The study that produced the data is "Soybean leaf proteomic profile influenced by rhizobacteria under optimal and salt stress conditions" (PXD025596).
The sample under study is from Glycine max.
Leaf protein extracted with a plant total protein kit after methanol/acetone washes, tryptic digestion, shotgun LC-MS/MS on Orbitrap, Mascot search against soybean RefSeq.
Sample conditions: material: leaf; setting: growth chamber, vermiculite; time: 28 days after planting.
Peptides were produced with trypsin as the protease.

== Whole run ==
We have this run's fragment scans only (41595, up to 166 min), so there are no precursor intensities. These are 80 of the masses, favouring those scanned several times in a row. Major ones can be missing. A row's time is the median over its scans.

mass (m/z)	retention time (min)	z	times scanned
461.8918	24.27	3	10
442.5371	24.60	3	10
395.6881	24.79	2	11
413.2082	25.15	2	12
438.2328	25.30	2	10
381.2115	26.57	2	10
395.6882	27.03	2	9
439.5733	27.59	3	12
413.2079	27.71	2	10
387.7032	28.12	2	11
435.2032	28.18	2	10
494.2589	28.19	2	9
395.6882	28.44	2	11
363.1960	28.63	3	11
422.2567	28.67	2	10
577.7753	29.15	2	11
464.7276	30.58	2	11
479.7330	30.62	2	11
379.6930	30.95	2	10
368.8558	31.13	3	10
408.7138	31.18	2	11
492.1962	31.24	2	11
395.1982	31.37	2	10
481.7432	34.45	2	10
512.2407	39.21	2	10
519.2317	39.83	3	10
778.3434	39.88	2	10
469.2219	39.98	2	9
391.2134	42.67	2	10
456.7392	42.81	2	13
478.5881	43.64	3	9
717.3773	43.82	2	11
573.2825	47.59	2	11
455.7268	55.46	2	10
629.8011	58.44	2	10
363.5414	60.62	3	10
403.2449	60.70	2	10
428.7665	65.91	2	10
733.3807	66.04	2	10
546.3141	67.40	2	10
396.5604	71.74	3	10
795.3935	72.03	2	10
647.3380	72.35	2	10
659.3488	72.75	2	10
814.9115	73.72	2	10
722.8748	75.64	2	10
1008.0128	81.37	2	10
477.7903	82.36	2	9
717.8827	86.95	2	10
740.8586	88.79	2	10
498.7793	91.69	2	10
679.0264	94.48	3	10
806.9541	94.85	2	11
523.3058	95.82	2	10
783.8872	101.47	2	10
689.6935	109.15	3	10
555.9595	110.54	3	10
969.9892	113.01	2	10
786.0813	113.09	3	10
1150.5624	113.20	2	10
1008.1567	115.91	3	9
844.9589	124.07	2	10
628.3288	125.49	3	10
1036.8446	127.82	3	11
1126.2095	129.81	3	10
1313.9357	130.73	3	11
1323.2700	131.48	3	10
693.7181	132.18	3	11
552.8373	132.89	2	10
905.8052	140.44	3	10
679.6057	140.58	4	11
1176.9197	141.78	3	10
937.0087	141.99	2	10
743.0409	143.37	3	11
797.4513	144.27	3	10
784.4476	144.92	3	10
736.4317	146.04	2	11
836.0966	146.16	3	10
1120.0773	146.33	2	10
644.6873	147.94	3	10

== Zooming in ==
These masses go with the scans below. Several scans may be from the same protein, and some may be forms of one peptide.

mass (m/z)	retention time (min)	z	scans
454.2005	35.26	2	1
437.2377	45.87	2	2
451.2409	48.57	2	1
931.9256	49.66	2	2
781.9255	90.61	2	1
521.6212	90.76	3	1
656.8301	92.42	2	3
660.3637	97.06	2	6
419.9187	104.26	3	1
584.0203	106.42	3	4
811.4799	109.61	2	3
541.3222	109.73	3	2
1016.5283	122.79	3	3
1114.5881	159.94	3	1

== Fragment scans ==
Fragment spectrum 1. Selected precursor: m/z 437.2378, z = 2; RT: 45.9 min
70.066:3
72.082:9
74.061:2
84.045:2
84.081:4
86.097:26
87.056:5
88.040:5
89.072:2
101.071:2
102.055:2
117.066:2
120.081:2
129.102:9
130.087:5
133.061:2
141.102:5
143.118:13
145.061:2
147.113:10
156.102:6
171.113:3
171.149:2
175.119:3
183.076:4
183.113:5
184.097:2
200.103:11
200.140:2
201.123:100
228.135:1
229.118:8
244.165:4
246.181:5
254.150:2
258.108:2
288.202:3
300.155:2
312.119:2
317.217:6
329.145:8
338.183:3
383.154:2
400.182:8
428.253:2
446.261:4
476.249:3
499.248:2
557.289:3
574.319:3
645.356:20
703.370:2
Interpreted peaks: immonium V (72.082) | immonium E-18 (84.045) | immonium K-17 (84.081) | immonium L/I (86.097) | a1 (88.040) | immonium Q (101.071) | immonium E (102.055) | y1-18 (129.102) | y1-17 (130.087) | internal AV-28 (143.118) | y1 (147.113) | internal AV (171.113) | internal AQ (200.103) | a2 (201.123) | b2 (229.118) | y2 (246.181) | internal QE (258.108) | b3 (300.155) | y3 (317.217) | internal AQE (329.145) | internal AQEA (400.182) | y4-18 (428.253) | y4 (446.261) | y5-17 (557.289) | y5 (574.319) | y6 (645.356)
ID: DIAQEAVK
Conf.: confident
Protein: a variant or close relative of Large ribosomal subunit protein eL24 (LOC100499720, C6SVV1)

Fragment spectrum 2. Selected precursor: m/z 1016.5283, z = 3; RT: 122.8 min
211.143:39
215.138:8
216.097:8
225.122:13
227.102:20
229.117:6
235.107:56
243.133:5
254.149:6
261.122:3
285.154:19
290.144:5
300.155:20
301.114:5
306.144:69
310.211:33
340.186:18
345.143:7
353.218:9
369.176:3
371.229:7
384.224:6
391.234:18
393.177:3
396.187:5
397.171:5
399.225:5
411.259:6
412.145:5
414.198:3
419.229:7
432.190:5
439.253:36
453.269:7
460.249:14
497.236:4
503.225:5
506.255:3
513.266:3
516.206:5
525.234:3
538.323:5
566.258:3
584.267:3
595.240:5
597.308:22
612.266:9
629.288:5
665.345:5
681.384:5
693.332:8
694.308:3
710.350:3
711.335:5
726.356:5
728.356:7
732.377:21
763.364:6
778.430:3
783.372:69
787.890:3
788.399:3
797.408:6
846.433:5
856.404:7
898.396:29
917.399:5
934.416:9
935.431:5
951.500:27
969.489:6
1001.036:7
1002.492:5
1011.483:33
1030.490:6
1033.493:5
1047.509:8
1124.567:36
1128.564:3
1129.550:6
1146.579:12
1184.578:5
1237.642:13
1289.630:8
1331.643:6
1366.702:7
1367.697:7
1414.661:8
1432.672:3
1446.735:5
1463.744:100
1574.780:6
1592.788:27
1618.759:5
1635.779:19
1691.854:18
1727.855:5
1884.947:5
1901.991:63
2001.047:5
Interpreted peaks: internal PI (211.143) | internal EI-28 (215.138) | internal SQ (216.097) | internal EI-18 (225.122) | internal EP (227.102) | internal VE (229.117) | b2 (235.107) | internal EI (243.133) | internal NGL (285.154) | y2 (290.144) | internal ENG (301.114) | b3 (306.144) | internal LVP (310.211) | internal PEI (340.186) | internal SQE (345.143) | internal NGLV (384.224) | a4 (391.234) | internal LLDG (399.225) | internal ENGL (414.198) | b4 (419.229) | internal PIVE (439.253) | internal PEIL (453.269) | y4 (460.249) | y9-18^2 (497.236) | b5 (506.255) | y5 (597.308) | internal PIVEPE (665.345) | internal PEILLD (681.384) | y6 (726.356) | y13^2 (732.377) | b7 (763.364) | y7 (783.372) | y14-18^2 (787.890) | y15^2 (846.433) | y8 (898.396) | b9-17 (917.399) | b9 (934.416) | y17^2 (951.500) | y18^2 (1001.036) | y9 (1011.483) | b10-17 (1030.490) | b10 (1047.509) | y10 (1124.567) | b11-18 (1128.564) | b11-17 (1129.550) | b11 (1146.579) | y11 (1237.642) | y12 (1366.702) | y12 isotope (1367.697) | y13-17 (1446.735) | y13 (1463.744) | y14-18 (1574.780) | y14 (1592.788) | y15 (1691.854) | y17-17 (1884.947) | y17 (1901.991) | y18 (2001.047)
ID: YAAISQENGLVPIVEPEILLDGEHGIDR
Conf.: confident
Protein: Fructose-bisphosphate aldolase (LOC100798677, I1JSJ3)

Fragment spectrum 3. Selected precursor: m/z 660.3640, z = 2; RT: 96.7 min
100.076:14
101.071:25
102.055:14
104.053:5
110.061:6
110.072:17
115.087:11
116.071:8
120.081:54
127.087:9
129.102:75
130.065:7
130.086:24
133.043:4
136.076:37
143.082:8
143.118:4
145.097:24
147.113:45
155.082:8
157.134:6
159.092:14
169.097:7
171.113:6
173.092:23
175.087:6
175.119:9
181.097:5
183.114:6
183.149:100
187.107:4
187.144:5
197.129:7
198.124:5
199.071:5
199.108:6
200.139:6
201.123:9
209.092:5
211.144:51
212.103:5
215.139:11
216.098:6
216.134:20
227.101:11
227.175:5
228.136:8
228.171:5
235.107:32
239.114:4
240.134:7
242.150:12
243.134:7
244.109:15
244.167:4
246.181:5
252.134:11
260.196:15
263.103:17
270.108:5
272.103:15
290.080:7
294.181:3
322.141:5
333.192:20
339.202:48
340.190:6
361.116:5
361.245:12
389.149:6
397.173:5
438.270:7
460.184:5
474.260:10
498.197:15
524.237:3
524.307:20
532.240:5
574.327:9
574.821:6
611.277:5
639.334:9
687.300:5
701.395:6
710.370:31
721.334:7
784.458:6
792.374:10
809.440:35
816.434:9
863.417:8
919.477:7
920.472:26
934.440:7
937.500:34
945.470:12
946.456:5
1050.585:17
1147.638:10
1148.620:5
Interpreted peaks: immonium Q (101.071) | y1-18 (129.102) | y1-17 (130.086) | immonium Y (136.076) | a2 (145.097) | y1 (147.113) | b2-18 (155.082) | b2 (173.092) | a3 (242.150) | b3-18 (252.134) | y2 (260.196) | internal PLQ (339.202) | y3 (361.245) | internal PLQV (438.270) | y4 (524.307) | y10^2 (574.327) | y5 (639.334) | y6 (710.370) | y7 (809.440) | y8-17 (920.472) | y8 (937.500) | y9 (1050.585) | y10 (1147.638)
ID: ATPLQVADYTLK
Conf.: confident
Protein: Fructose-bisphosphate aldolase (LOC100798677, I1JSJ3)

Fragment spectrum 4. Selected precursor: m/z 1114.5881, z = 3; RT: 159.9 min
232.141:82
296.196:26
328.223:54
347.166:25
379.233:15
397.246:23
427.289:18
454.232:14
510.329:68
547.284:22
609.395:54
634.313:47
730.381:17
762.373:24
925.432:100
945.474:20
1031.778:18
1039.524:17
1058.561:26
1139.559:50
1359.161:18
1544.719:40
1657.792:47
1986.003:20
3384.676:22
Interpreted peaks: y2 (232.141) | b3 (328.223) | y3 (347.166) | internal VTVP (397.246) | b4 (427.289) | internal PGLGE (454.232) | b5-18 (510.329) | y5 (547.284) | b6-18 (609.395) | y6 (634.313) | y7 (762.373) | y8 (925.432) | y10 (1139.559) | y13 (1544.719) | y14 (1657.792) | y18 (1986.003)
ID: TLLVTVPGLGEYISGAILFEETLYQSTVDGR
Conf.: probable
Protein: Fructose-bisphosphate aldolase (LOC100798677, I1JSJ3)

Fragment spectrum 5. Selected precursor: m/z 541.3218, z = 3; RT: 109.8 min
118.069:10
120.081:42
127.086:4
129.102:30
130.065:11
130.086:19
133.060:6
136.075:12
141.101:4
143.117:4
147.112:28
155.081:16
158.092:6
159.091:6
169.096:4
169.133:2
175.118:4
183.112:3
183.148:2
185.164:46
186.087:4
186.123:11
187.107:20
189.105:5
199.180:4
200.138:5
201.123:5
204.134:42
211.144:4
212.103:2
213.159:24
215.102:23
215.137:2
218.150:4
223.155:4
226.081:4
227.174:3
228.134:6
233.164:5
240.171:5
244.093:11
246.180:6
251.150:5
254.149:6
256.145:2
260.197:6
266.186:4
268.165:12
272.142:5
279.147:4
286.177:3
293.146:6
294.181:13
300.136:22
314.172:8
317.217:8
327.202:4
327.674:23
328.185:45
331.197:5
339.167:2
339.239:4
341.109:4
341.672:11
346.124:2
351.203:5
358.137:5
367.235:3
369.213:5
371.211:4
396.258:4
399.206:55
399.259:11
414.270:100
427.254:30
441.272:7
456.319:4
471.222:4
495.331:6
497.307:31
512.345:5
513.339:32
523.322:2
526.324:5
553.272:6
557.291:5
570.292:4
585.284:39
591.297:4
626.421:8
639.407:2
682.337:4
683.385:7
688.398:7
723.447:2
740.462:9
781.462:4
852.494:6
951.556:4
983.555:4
Interpreted peaks: y1-18 (129.102) | y1-17 (130.086) | y1 (147.112) | a2 (185.164) | b2 (213.159) | internal VPG (254.149) | y2 (260.197) | internal PGI (268.165) | internal VDV (314.172) | y3 (317.217) | internal NIV (327.202) | b3 (328.185) | internal DQN (358.137) | internal IVPG (367.235) | y4-18 (396.258) | a4 (399.259) | y4 (414.270) | b4 (427.254) | internal DQNI (471.222) | y5 (513.339) | y6 (626.421) | b6 (639.407) | y7 (740.462) | y9 (983.555)
ID: IVDVLVDQNIVPGIK
Conf.: confident
Protein: Fructose-bisphosphate aldolase (LOC100798677, I1JSJ3)

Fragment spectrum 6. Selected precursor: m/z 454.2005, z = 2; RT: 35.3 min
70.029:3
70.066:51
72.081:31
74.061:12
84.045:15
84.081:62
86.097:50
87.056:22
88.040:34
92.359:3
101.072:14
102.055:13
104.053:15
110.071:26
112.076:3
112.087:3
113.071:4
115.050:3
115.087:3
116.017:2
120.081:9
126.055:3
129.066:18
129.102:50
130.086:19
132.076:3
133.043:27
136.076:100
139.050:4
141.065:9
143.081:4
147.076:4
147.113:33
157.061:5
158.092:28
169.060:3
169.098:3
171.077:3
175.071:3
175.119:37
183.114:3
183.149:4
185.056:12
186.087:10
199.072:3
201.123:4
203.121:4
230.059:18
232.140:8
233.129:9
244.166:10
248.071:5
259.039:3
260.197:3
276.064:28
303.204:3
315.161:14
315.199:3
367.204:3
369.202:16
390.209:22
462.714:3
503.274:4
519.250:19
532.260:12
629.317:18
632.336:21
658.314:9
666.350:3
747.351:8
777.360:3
Interpreted peaks: immonium E-18 (84.045) | immonium L/I (86.097) | immonium D (88.040) | immonium Q (101.072) | immonium E (102.055) | immonium R-17 (112.087) | a1 (133.043) | y1-17 (158.092) | y1 (175.119) | a2 (248.071) | b2 (276.064) | y3 (390.209) | y4 (519.250) | y5 (632.336)
ID: C[Carbamidomethyl]DLESQR
Conf.: confident
Protein: Ras-related protein Rab11A (GLYMA_08G133800, A0A0R0IVU0)

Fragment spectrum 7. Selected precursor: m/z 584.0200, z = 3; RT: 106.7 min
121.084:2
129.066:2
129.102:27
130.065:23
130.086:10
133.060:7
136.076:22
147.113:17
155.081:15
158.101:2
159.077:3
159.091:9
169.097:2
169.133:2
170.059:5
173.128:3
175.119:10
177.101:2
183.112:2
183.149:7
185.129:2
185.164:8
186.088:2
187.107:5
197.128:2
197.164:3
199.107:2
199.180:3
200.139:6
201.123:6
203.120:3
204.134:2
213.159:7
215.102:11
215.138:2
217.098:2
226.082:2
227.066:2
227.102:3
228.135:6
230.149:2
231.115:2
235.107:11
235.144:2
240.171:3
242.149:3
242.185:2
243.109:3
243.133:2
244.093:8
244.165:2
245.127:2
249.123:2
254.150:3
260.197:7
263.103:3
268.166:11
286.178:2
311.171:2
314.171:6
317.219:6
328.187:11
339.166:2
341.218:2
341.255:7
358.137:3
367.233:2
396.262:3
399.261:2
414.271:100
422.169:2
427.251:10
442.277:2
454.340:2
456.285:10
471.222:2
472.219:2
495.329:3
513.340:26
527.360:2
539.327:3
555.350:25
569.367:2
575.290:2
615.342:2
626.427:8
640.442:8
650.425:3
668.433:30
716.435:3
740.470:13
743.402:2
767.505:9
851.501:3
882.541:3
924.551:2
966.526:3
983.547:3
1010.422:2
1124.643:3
Against scan 5, this peptide measures about 128.09 Da heavier. Recurring here: that scan's y1, y2, y3, y4, y5, y6, y7 and y9. Moved by the same mass: scan 5's b2 to 341.255 (b3 here), b3 to 456.285 (b4 here), b4 to 555.350 (b5 here), b6 to 767.505 (b7 here).
Interpreted peaks: y1-18 (129.102) | y1-17 (130.086) | y1 (147.113) | internal PG (155.081) | internal VP-28 (169.133) | internal IV-28 (185.164) | internal VD-28 (187.107) | internal VP (197.128) | internal NI-28 (200.139) | internal IV (213.159) | internal VD (215.102) | internal NI (228.135) | b2 (242.185) | internal QN (243.109) | internal DQ (244.093) | internal VPG (254.150) | y2 (260.197) | internal PGI (268.166) | internal VDV (314.171) | y3 (317.219) | internal IVD (328.187) | b3 (341.255) | internal DQN (358.137) | internal IVPG (367.233) | y4-18 (396.262) | y4 (414.271) | b4 (456.285) | internal DQNI (471.222) | y5 (513.340) | b5 (555.350) | y6 (626.427) | a6 (640.442) | b6-18 (650.425) | b6 (668.433) | y7 (740.470) | b7 (767.505) | y8-17 (851.501) | b8 (882.541) | y9-17 (966.526) | y9 (983.547) | b10 (1124.643)
ID: KIVDVLVDQNIVPGIK
Conf.: confident
Protein: Fructose-bisphosphate aldolase (LOC100798677, I1JSJ3)

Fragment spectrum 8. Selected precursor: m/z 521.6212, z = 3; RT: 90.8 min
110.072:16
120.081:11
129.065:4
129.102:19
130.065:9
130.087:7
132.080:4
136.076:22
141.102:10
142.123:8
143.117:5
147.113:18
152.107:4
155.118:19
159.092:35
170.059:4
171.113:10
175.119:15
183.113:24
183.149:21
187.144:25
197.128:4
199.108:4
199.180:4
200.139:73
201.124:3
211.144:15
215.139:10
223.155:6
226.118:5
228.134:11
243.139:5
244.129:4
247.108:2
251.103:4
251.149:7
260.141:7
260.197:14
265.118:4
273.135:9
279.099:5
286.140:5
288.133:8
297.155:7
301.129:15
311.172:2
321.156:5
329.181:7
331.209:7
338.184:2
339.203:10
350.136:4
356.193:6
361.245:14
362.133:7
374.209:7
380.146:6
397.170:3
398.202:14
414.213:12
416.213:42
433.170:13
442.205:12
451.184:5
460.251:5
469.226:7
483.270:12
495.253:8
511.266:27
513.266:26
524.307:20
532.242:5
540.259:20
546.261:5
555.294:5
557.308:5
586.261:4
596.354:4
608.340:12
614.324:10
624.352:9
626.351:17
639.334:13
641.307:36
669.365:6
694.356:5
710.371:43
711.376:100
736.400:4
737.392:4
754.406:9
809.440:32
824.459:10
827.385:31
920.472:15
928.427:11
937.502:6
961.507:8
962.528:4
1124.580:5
Compared with scan 3, this peptide measures about 243.13 Da heavier. The peaks in common include that scan's y1, y2, y3, y4, y5, y6, y7 and y8. Moved by the same mass: that scan's b2 to 416.213 (b4 here).
Interpreted peaks: y1-18 (129.102) | y1-17 (130.087) | immonium Y (136.076) | y1 (147.113) | b2-18 (226.118) | b2 (244.129) | y2 (260.197) | internal VAD (286.140) | b3-18 (297.155) | internal PLQ (339.203) | internal ADY (350.136) | y3 (361.245) | internal DYT-18 (362.133) | internal DYT (380.146) | b4-18 (398.202) | b4 (416.213) | internal ADYT (451.184) | y8-18^2 (460.251) | b5-18 (495.253) | b10-18^2 (511.266) | b5 (513.266) | y4 (524.307) | b6-18 (608.340) | b6 (626.351) | y5 (639.334) | y6 (710.371) | b7-18 (736.400) | b7 (754.406) | y7 (809.440) | y8-17 (920.472) | y8 (937.502)
ID: DKATPLQVADYTLK
Conf.: confident
Protein: Fructose-bisphosphate aldolase (LOC100798677, I1JSJ3)
Further peaks fit a co-eluting peptide: NIPIYHIPGPEGVR, 3+, precursor 521.29. Ions: y1 (175.119) | b2 (228.134) | y3 (331.209) | y5 (557.308) | y6 (614.324) | y7 (711.376) | y8 (824.459) | y10 (1124.580)

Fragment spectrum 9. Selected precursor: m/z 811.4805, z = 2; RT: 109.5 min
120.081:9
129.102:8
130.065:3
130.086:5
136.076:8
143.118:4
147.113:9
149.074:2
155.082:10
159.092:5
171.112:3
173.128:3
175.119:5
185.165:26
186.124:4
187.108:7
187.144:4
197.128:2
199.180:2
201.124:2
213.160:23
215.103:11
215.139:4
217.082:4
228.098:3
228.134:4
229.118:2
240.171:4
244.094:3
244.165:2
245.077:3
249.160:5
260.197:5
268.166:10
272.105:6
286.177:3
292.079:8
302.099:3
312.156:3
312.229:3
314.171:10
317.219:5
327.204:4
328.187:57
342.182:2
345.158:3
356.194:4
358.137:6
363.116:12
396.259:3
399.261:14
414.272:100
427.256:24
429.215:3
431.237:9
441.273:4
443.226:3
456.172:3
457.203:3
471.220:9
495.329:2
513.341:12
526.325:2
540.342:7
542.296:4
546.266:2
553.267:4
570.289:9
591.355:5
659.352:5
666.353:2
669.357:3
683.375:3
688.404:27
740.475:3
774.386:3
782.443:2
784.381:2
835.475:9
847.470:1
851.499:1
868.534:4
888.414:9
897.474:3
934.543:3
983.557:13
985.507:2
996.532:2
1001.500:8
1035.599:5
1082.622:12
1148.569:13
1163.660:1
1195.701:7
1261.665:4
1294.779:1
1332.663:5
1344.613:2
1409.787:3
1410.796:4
Same neutral mass as scan 5, in a different charge state and at about the same time. The peaks in common include scan 5's b4, y1, y2, y3, y4, y5, y7 and y9.
Interpreted peaks: y1-18 (129.102) | y1-17 (130.086) | internal GI-28 (143.118) | y1 (147.113) | internal PG (155.082) | internal GI (171.112) | a2 (185.165) | internal VD-28 (187.108) | internal VP (197.128) | b2 (213.160) | internal VD (215.103) | internal NI (228.134) | internal DQ (244.094) | y2 (260.197) | internal PGI (268.166) | internal VLV (312.229) | internal VDV (314.171) | y3 (317.219) | internal NIV (327.204) | b3 (328.187) | internal QNI (356.194) | internal DQN (358.137) | y4-18 (396.259) | a4 (399.261) | y4 (414.272) | b4 (427.256) | internal VDQN (457.203) | internal DQNI (471.220) | y5 (513.341) | b5 (540.342) | y7 (740.475) | y8-17 (851.499) | y8 (868.534) | y9 (983.557) | b9 (996.532) | y10 (1082.622) | y11 (1195.701) | y12 (1294.779)
ID: IVDVLVDQNIVPGIK
Conf.: confident
Protein: Fructose-bisphosphate aldolase (LOC100798677, I1JSJ3)
Further peaks fit a co-eluting peptide: MC[Carbamidomethyl]ALFINDLDAGAGR, 2+, precursor 812.38. Ions: y1 (175.119) | b2 (292.079) | b3 (363.116) | y5 (431.237) | y6 (546.266) | y7 (659.352) | y9 (888.414) | y10 (1001.500) | y11 (1148.569)

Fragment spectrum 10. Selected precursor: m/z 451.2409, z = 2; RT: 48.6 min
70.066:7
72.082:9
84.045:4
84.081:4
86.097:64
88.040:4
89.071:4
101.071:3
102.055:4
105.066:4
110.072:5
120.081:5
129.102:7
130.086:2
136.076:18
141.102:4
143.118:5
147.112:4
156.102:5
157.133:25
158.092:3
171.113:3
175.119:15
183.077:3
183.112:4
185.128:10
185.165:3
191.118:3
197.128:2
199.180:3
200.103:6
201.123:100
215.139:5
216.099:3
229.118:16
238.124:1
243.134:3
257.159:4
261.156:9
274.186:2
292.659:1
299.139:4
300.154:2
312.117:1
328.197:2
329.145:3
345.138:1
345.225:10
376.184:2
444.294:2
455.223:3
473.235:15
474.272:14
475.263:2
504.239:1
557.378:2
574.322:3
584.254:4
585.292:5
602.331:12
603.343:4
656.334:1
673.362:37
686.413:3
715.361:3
Interpreted peaks: immonium V (72.082) | immonium E-18 (84.045) | immonium L/I (86.097) | a1 (88.040) | immonium Q (101.071) | immonium E (102.055) | internal AV-28 (143.118) | internal IA-28 (157.133) | y1-17 (158.092) | internal AV (171.113) | y1 (175.119) | internal IA (185.128) | internal AQ (200.103) | a2 (201.123) | b2 (229.118) | y2-17 (257.159) | y2 (274.186) | y5-18^2 (292.659) | b3 (300.154) | y3-17 (328.197) | internal AQE (329.145) | y3 (345.225) | y4 (474.272) | y5-17 (585.292) | y5 (602.331) | y6-17 (656.334) | y6 (673.362)
ID: DIAQEAVR
Conf.: confident
Protein: Large ribosomal subunit protein eL24 (LOC100499720, C6SVV1)

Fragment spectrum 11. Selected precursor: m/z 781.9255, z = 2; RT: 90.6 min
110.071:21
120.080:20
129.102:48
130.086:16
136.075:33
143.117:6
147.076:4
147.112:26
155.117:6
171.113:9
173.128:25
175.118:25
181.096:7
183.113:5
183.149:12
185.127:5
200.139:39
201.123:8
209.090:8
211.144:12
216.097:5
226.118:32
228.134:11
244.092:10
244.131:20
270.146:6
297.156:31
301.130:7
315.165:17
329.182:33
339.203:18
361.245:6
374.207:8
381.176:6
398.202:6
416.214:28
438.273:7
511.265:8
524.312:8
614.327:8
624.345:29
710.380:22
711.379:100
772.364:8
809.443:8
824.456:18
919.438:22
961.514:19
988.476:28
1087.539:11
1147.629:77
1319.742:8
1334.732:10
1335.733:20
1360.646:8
Same neutral mass as scan 8, at another charge and at about the same time. The peaks in common include scan 8's b2, b4, y1, y3, y4, y6 and y7.
Interpreted peaks: y1-18 (129.102) | y1-17 (130.086) | immonium Y (136.075) | y1 (147.112) | b2-18 (226.118) | b2 (244.131) | internal ATP (270.146) | b3-18 (297.156) | b3 (315.165) | internal PLQ (339.203) | y3 (361.245) | b4-18 (398.202) | b4 (416.214) | internal PLQV (438.273) | b10-18^2 (511.265) | y4 (524.312) | y6 (710.380) | y7 (809.443) | y10 (1147.629) | y12 (1319.742)
ID: DKATPLQVADYTLK
Conf.: confident
Protein: Fructose-bisphosphate aldolase (LOC100798677, I1JSJ3)

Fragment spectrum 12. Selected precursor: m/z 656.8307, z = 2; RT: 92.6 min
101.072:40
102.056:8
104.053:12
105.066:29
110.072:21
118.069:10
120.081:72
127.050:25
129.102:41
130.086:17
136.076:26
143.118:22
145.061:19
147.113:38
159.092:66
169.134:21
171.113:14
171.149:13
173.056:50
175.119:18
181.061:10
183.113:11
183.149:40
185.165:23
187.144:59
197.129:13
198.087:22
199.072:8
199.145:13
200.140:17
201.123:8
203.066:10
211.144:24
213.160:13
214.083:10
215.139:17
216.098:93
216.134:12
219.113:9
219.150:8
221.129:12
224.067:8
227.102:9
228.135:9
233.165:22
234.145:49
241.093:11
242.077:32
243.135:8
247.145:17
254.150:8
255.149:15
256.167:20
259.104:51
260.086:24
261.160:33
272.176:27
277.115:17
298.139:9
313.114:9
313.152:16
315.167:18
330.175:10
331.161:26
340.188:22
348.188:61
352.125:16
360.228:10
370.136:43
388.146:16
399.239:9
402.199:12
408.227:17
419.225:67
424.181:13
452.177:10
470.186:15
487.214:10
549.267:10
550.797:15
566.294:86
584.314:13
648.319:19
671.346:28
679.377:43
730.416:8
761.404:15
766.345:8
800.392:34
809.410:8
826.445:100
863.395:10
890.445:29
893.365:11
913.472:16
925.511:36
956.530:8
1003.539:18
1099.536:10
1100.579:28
Interpreted peaks: immonium Q (101.072) | immonium F (120.081) | y1-18 (129.102) | y1-17 (130.086) | a2 (145.061) | y1 (147.113) | b2 (173.056) | y2-18 (216.134) | y2 (234.145) | b3-18 (242.077) | b3 (260.086) | internal SQV (315.167) | y3-18 (330.175) | y3-17 (331.161) | y3 (348.188) | internal VFL (360.228) | b4-18 (370.136) | b4 (388.146) | y4-17 (402.199) | internal FLF (408.227) | y4 (419.225) | b5-17 (470.186) | b5 (487.214) | y5-17 (549.267) | y5 (566.294) | precursor-17^2 (648.319) | y6 (679.377) | y7 (826.445) | y8 (925.511)
ID: GDSQVFLFANSK
Conf.: confident
Protein: Large ribosomal subunit protein eL24 (LOC100499720, C6SVV1)

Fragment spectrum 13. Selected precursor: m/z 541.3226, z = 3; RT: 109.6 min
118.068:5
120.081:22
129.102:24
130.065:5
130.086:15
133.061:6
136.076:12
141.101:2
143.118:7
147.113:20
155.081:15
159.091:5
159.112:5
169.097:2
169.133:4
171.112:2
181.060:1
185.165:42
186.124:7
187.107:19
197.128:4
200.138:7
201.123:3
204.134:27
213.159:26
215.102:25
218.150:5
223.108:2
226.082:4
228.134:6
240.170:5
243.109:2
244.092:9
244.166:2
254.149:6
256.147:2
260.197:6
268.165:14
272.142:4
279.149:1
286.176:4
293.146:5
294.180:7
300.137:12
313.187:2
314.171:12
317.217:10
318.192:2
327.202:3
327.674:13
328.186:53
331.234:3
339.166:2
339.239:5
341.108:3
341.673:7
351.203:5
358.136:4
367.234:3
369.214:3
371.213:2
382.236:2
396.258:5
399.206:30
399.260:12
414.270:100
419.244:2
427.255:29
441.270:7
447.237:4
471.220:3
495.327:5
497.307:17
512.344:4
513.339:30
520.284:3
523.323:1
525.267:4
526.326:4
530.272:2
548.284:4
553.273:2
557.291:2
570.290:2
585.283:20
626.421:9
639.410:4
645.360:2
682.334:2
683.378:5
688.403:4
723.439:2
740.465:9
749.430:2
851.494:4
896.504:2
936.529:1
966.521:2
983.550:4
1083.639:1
The same neutral mass as scan 9, in a different charge state and at about the same time. The peaks in common include scan 9's b4, y1, y2, y3, y4, y5, y7 and y9.
Interpreted peaks: y1-18 (129.102) | y1-17 (130.086) | internal GI-28 (143.118) | y1 (147.113) | internal PG (155.081) | y3^2 (159.112) | internal VP-28 (169.133) | internal GI (171.112) | a2 (185.165) | internal VD-28 (187.107) | internal VP (197.128) | internal NI-28 (200.138) | b2 (213.159) | internal VD (215.102) | internal NI (228.134) | internal QN (243.109) | internal DQ (244.092) | internal VPG (254.149) | y2 (260.197) | internal PGI (268.165) | internal VDV (314.171) | y3 (317.217) | internal NIV (327.202) | b3 (328.186) | internal DQN (358.136) | internal IVPG (367.234) | y4-18 (396.258) | a4 (399.260) | y4 (414.270) | b4 (427.255) | internal DQNI (471.220) | y5 (513.339) | y6 (626.421) | b6 (639.410) | y7-17 (723.439) | y7 (740.465) | y8-17 (851.494) | y9-17 (966.521) | y9 (983.550)
ID: IVDVLVDQNIVPGIK
Conf.: confident
Protein: Fructose-bisphosphate aldolase (LOC100798677, I1JSJ3)

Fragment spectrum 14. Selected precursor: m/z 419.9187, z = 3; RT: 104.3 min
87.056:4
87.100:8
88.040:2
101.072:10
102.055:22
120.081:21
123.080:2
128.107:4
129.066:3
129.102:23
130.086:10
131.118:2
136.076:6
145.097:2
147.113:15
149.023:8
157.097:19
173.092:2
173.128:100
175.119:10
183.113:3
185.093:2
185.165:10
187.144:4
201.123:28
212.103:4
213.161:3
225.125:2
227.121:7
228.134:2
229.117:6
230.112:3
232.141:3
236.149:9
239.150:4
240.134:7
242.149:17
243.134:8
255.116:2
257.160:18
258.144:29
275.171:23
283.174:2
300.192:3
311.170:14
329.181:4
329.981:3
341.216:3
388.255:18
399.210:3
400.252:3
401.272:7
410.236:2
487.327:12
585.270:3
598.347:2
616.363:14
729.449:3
Interpreted peaks: immonium Q (101.072) | immonium E (102.055) | internal GA (129.066) | y1-18 (129.102) | y1-17 (130.086) | internal AT-28 (145.097) | y1 (147.113) | internal VG (157.097) | internal AT (173.092) | a2 (173.128) | b2-18 (183.113) | internal IV-28 (185.165) | b2 (201.123) | internal GAT-18 (212.103) | internal IV (213.161) | internal LE-18 (225.125) | internal VGA (228.134) | internal EV (229.117) | internal GAT (230.112) | internal IQ (242.149) | internal LE (243.134) | y2-18 (257.160) | y2-17 (258.144) | y2 (275.171) | b3 (300.192) | internal VGAT (329.181) | internal VIQ (341.216) | y3 (388.255) | b5-18 (410.236) | y4 (487.327) | y5 (616.363) | y6 (729.449)
ID: SIVGATLEVIQK
Conf.: confident
Protein: Large ribosomal subunit protein eL24 (LOC100499720, C6SVV1)

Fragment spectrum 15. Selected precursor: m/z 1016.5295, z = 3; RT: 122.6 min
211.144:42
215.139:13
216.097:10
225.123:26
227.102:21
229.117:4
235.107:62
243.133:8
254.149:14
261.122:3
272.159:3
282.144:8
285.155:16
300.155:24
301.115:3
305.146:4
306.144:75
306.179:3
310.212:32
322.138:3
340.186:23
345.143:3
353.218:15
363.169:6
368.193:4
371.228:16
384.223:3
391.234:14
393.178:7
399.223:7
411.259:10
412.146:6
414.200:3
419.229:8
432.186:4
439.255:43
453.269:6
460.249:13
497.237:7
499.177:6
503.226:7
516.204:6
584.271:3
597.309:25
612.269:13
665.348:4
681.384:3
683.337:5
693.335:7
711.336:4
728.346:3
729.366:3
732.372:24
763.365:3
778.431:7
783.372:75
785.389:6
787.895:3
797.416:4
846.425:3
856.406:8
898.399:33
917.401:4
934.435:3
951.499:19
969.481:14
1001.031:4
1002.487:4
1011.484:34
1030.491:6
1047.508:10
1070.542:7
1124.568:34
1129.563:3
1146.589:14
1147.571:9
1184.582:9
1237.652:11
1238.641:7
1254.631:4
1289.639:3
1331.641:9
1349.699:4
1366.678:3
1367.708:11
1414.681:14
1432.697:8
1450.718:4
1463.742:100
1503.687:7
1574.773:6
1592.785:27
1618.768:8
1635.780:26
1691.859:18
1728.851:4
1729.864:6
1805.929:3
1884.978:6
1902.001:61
The same precursor as scan 2 and at about the same time. Recurring here: that scan's y13, y13^2, y14, y15, y15^2, y17, y17^2 and y18^2.
Interpreted peaks: internal PI (211.144) | internal EI-28 (215.139) | internal SQ (216.097) | internal EI-18 (225.123) | internal EP (227.102) | internal VE (229.117) | b2 (235.107) | internal EI (243.133) | internal AIS-18 (254.149) | internal AIS (272.159) | internal NGL (285.155) | internal ENG (301.115) | b3 (306.144) | internal LVP (310.212) | internal PEI (340.186) | internal NGLV (384.223) | a4 (391.234) | internal LLDG (399.223) | internal ENGL (414.200) | b4 (419.229) | internal PIVE (439.255) | internal PEIL (453.269) | y4 (460.249) | y9-18^2 (497.237) | y5 (597.309) | internal PIVEPE (665.348) | internal PEILLD (681.384) | y13^2 (732.372) | b7 (763.365) | y7 (783.372) | y14-18^2 (787.895) | y15^2 (846.425) | y8 (898.399) | b9-17 (917.401) | b9 (934.435) | y17^2 (951.499) | y18^2 (1001.031) | y9 (1011.484) | b10-17 (1030.491) | b10 (1047.508) | y10 (1124.568) | b11-17 (1129.563) | b11 (1146.589) | y11 (1237.652) | y12 (1366.678) | y13 (1463.742) | y14-18 (1574.773) | y14 (1592.785) | y15 (1691.859) | y17-17 (1884.978) | y17 (1902.001)
ID: YAAISQENGLVPIVEPEILLDGEHGIDR
Conf.: confident
Protein: Fructose-bisphosphate aldolase (LOC100798677, I1JSJ3)

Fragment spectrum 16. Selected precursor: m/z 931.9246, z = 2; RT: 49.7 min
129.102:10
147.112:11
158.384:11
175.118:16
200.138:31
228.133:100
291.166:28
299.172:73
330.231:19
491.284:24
Interpreted peaks: y1-18 (129.102) | y1 (147.112) | a2 (200.138) | b2 (228.133) | y3 (291.166) | b3 (299.172) | y5 (491.284)
ID: NLAASDNQGNDNSASLSGK
Conf.: probable
Protein: a variant or close relative of Ras-related protein Rab11A (GLYMA_08G133800, A0A0R0IVU0)

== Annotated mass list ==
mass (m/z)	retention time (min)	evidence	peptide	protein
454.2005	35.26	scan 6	C[Carbamidomethyl]DLESQR	Ras-related protein Rab11A (A0A0R0IVU0)
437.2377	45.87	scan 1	DIAQEAVK	a variant or close relative of Large ribosomal subunit protein eL24 (C6SVV1)
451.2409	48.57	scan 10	DIAQEAVR	Large ribosomal subunit protein eL24 (C6SVV1)
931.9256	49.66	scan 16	NLAASDNQGNDNSASLSGK	a variant or close relative of Ras-related protein Rab11A (A0A0R0IVU0)
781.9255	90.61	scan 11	DKATPLQVADYTLK	Fructose-bisphosphate aldolase (I1JSJ3)
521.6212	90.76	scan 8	DKATPLQVADYTLK	Fructose-bisphosphate aldolase (I1JSJ3)
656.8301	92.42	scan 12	GDSQVFLFANSK	Large ribosomal subunit protein eL24 (C6SVV1)
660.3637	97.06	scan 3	ATPLQVADYTLK	Fructose-bisphosphate aldolase (I1JSJ3)
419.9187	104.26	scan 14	SIVGATLEVIQK	Large ribosomal subunit protein eL24 (C6SVV1)
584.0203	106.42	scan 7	KIVDVLVDQNIVPGIK	Fructose-bisphosphate aldolase (I1JSJ3)
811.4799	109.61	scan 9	IVDVLVDQNIVPGIK	Fructose-bisphosphate aldolase (I1JSJ3)
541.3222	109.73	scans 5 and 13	IVDVLVDQNIVPGIK	Fructose-bisphosphate aldolase (I1JSJ3)
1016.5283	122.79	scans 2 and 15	YAAISQENGLVPIVEPEILLDGEHGIDR	Fructose-bisphosphate aldolase (I1JSJ3)
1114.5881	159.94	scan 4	TLLVTVPGLGEYISGAILFEETLYQSTVDGR	Fructose-bisphosphate aldolase (I1JSJ3)

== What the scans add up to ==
- Scans 1, 10, 12 and 14: 4 peptides of Large ribosomal subunit protein eL24 (LOC100499720, C6SVV1) or of its close relatives.
- Scans 2, 3, 4, 5, 7, 8, 9, 11, 13 and 15: 6 peptides of Fructose-bisphosphate aldolase (LOC100798677, I1JSJ3). These scans cover residues 97-143, 208-235 and 276-289 of its 395 residues.
- Scans 6 and 16: 2 peptides of Ras-related protein Rab11A (GLYMA_08G133800, A0A0R0IVU0) or of its close relatives.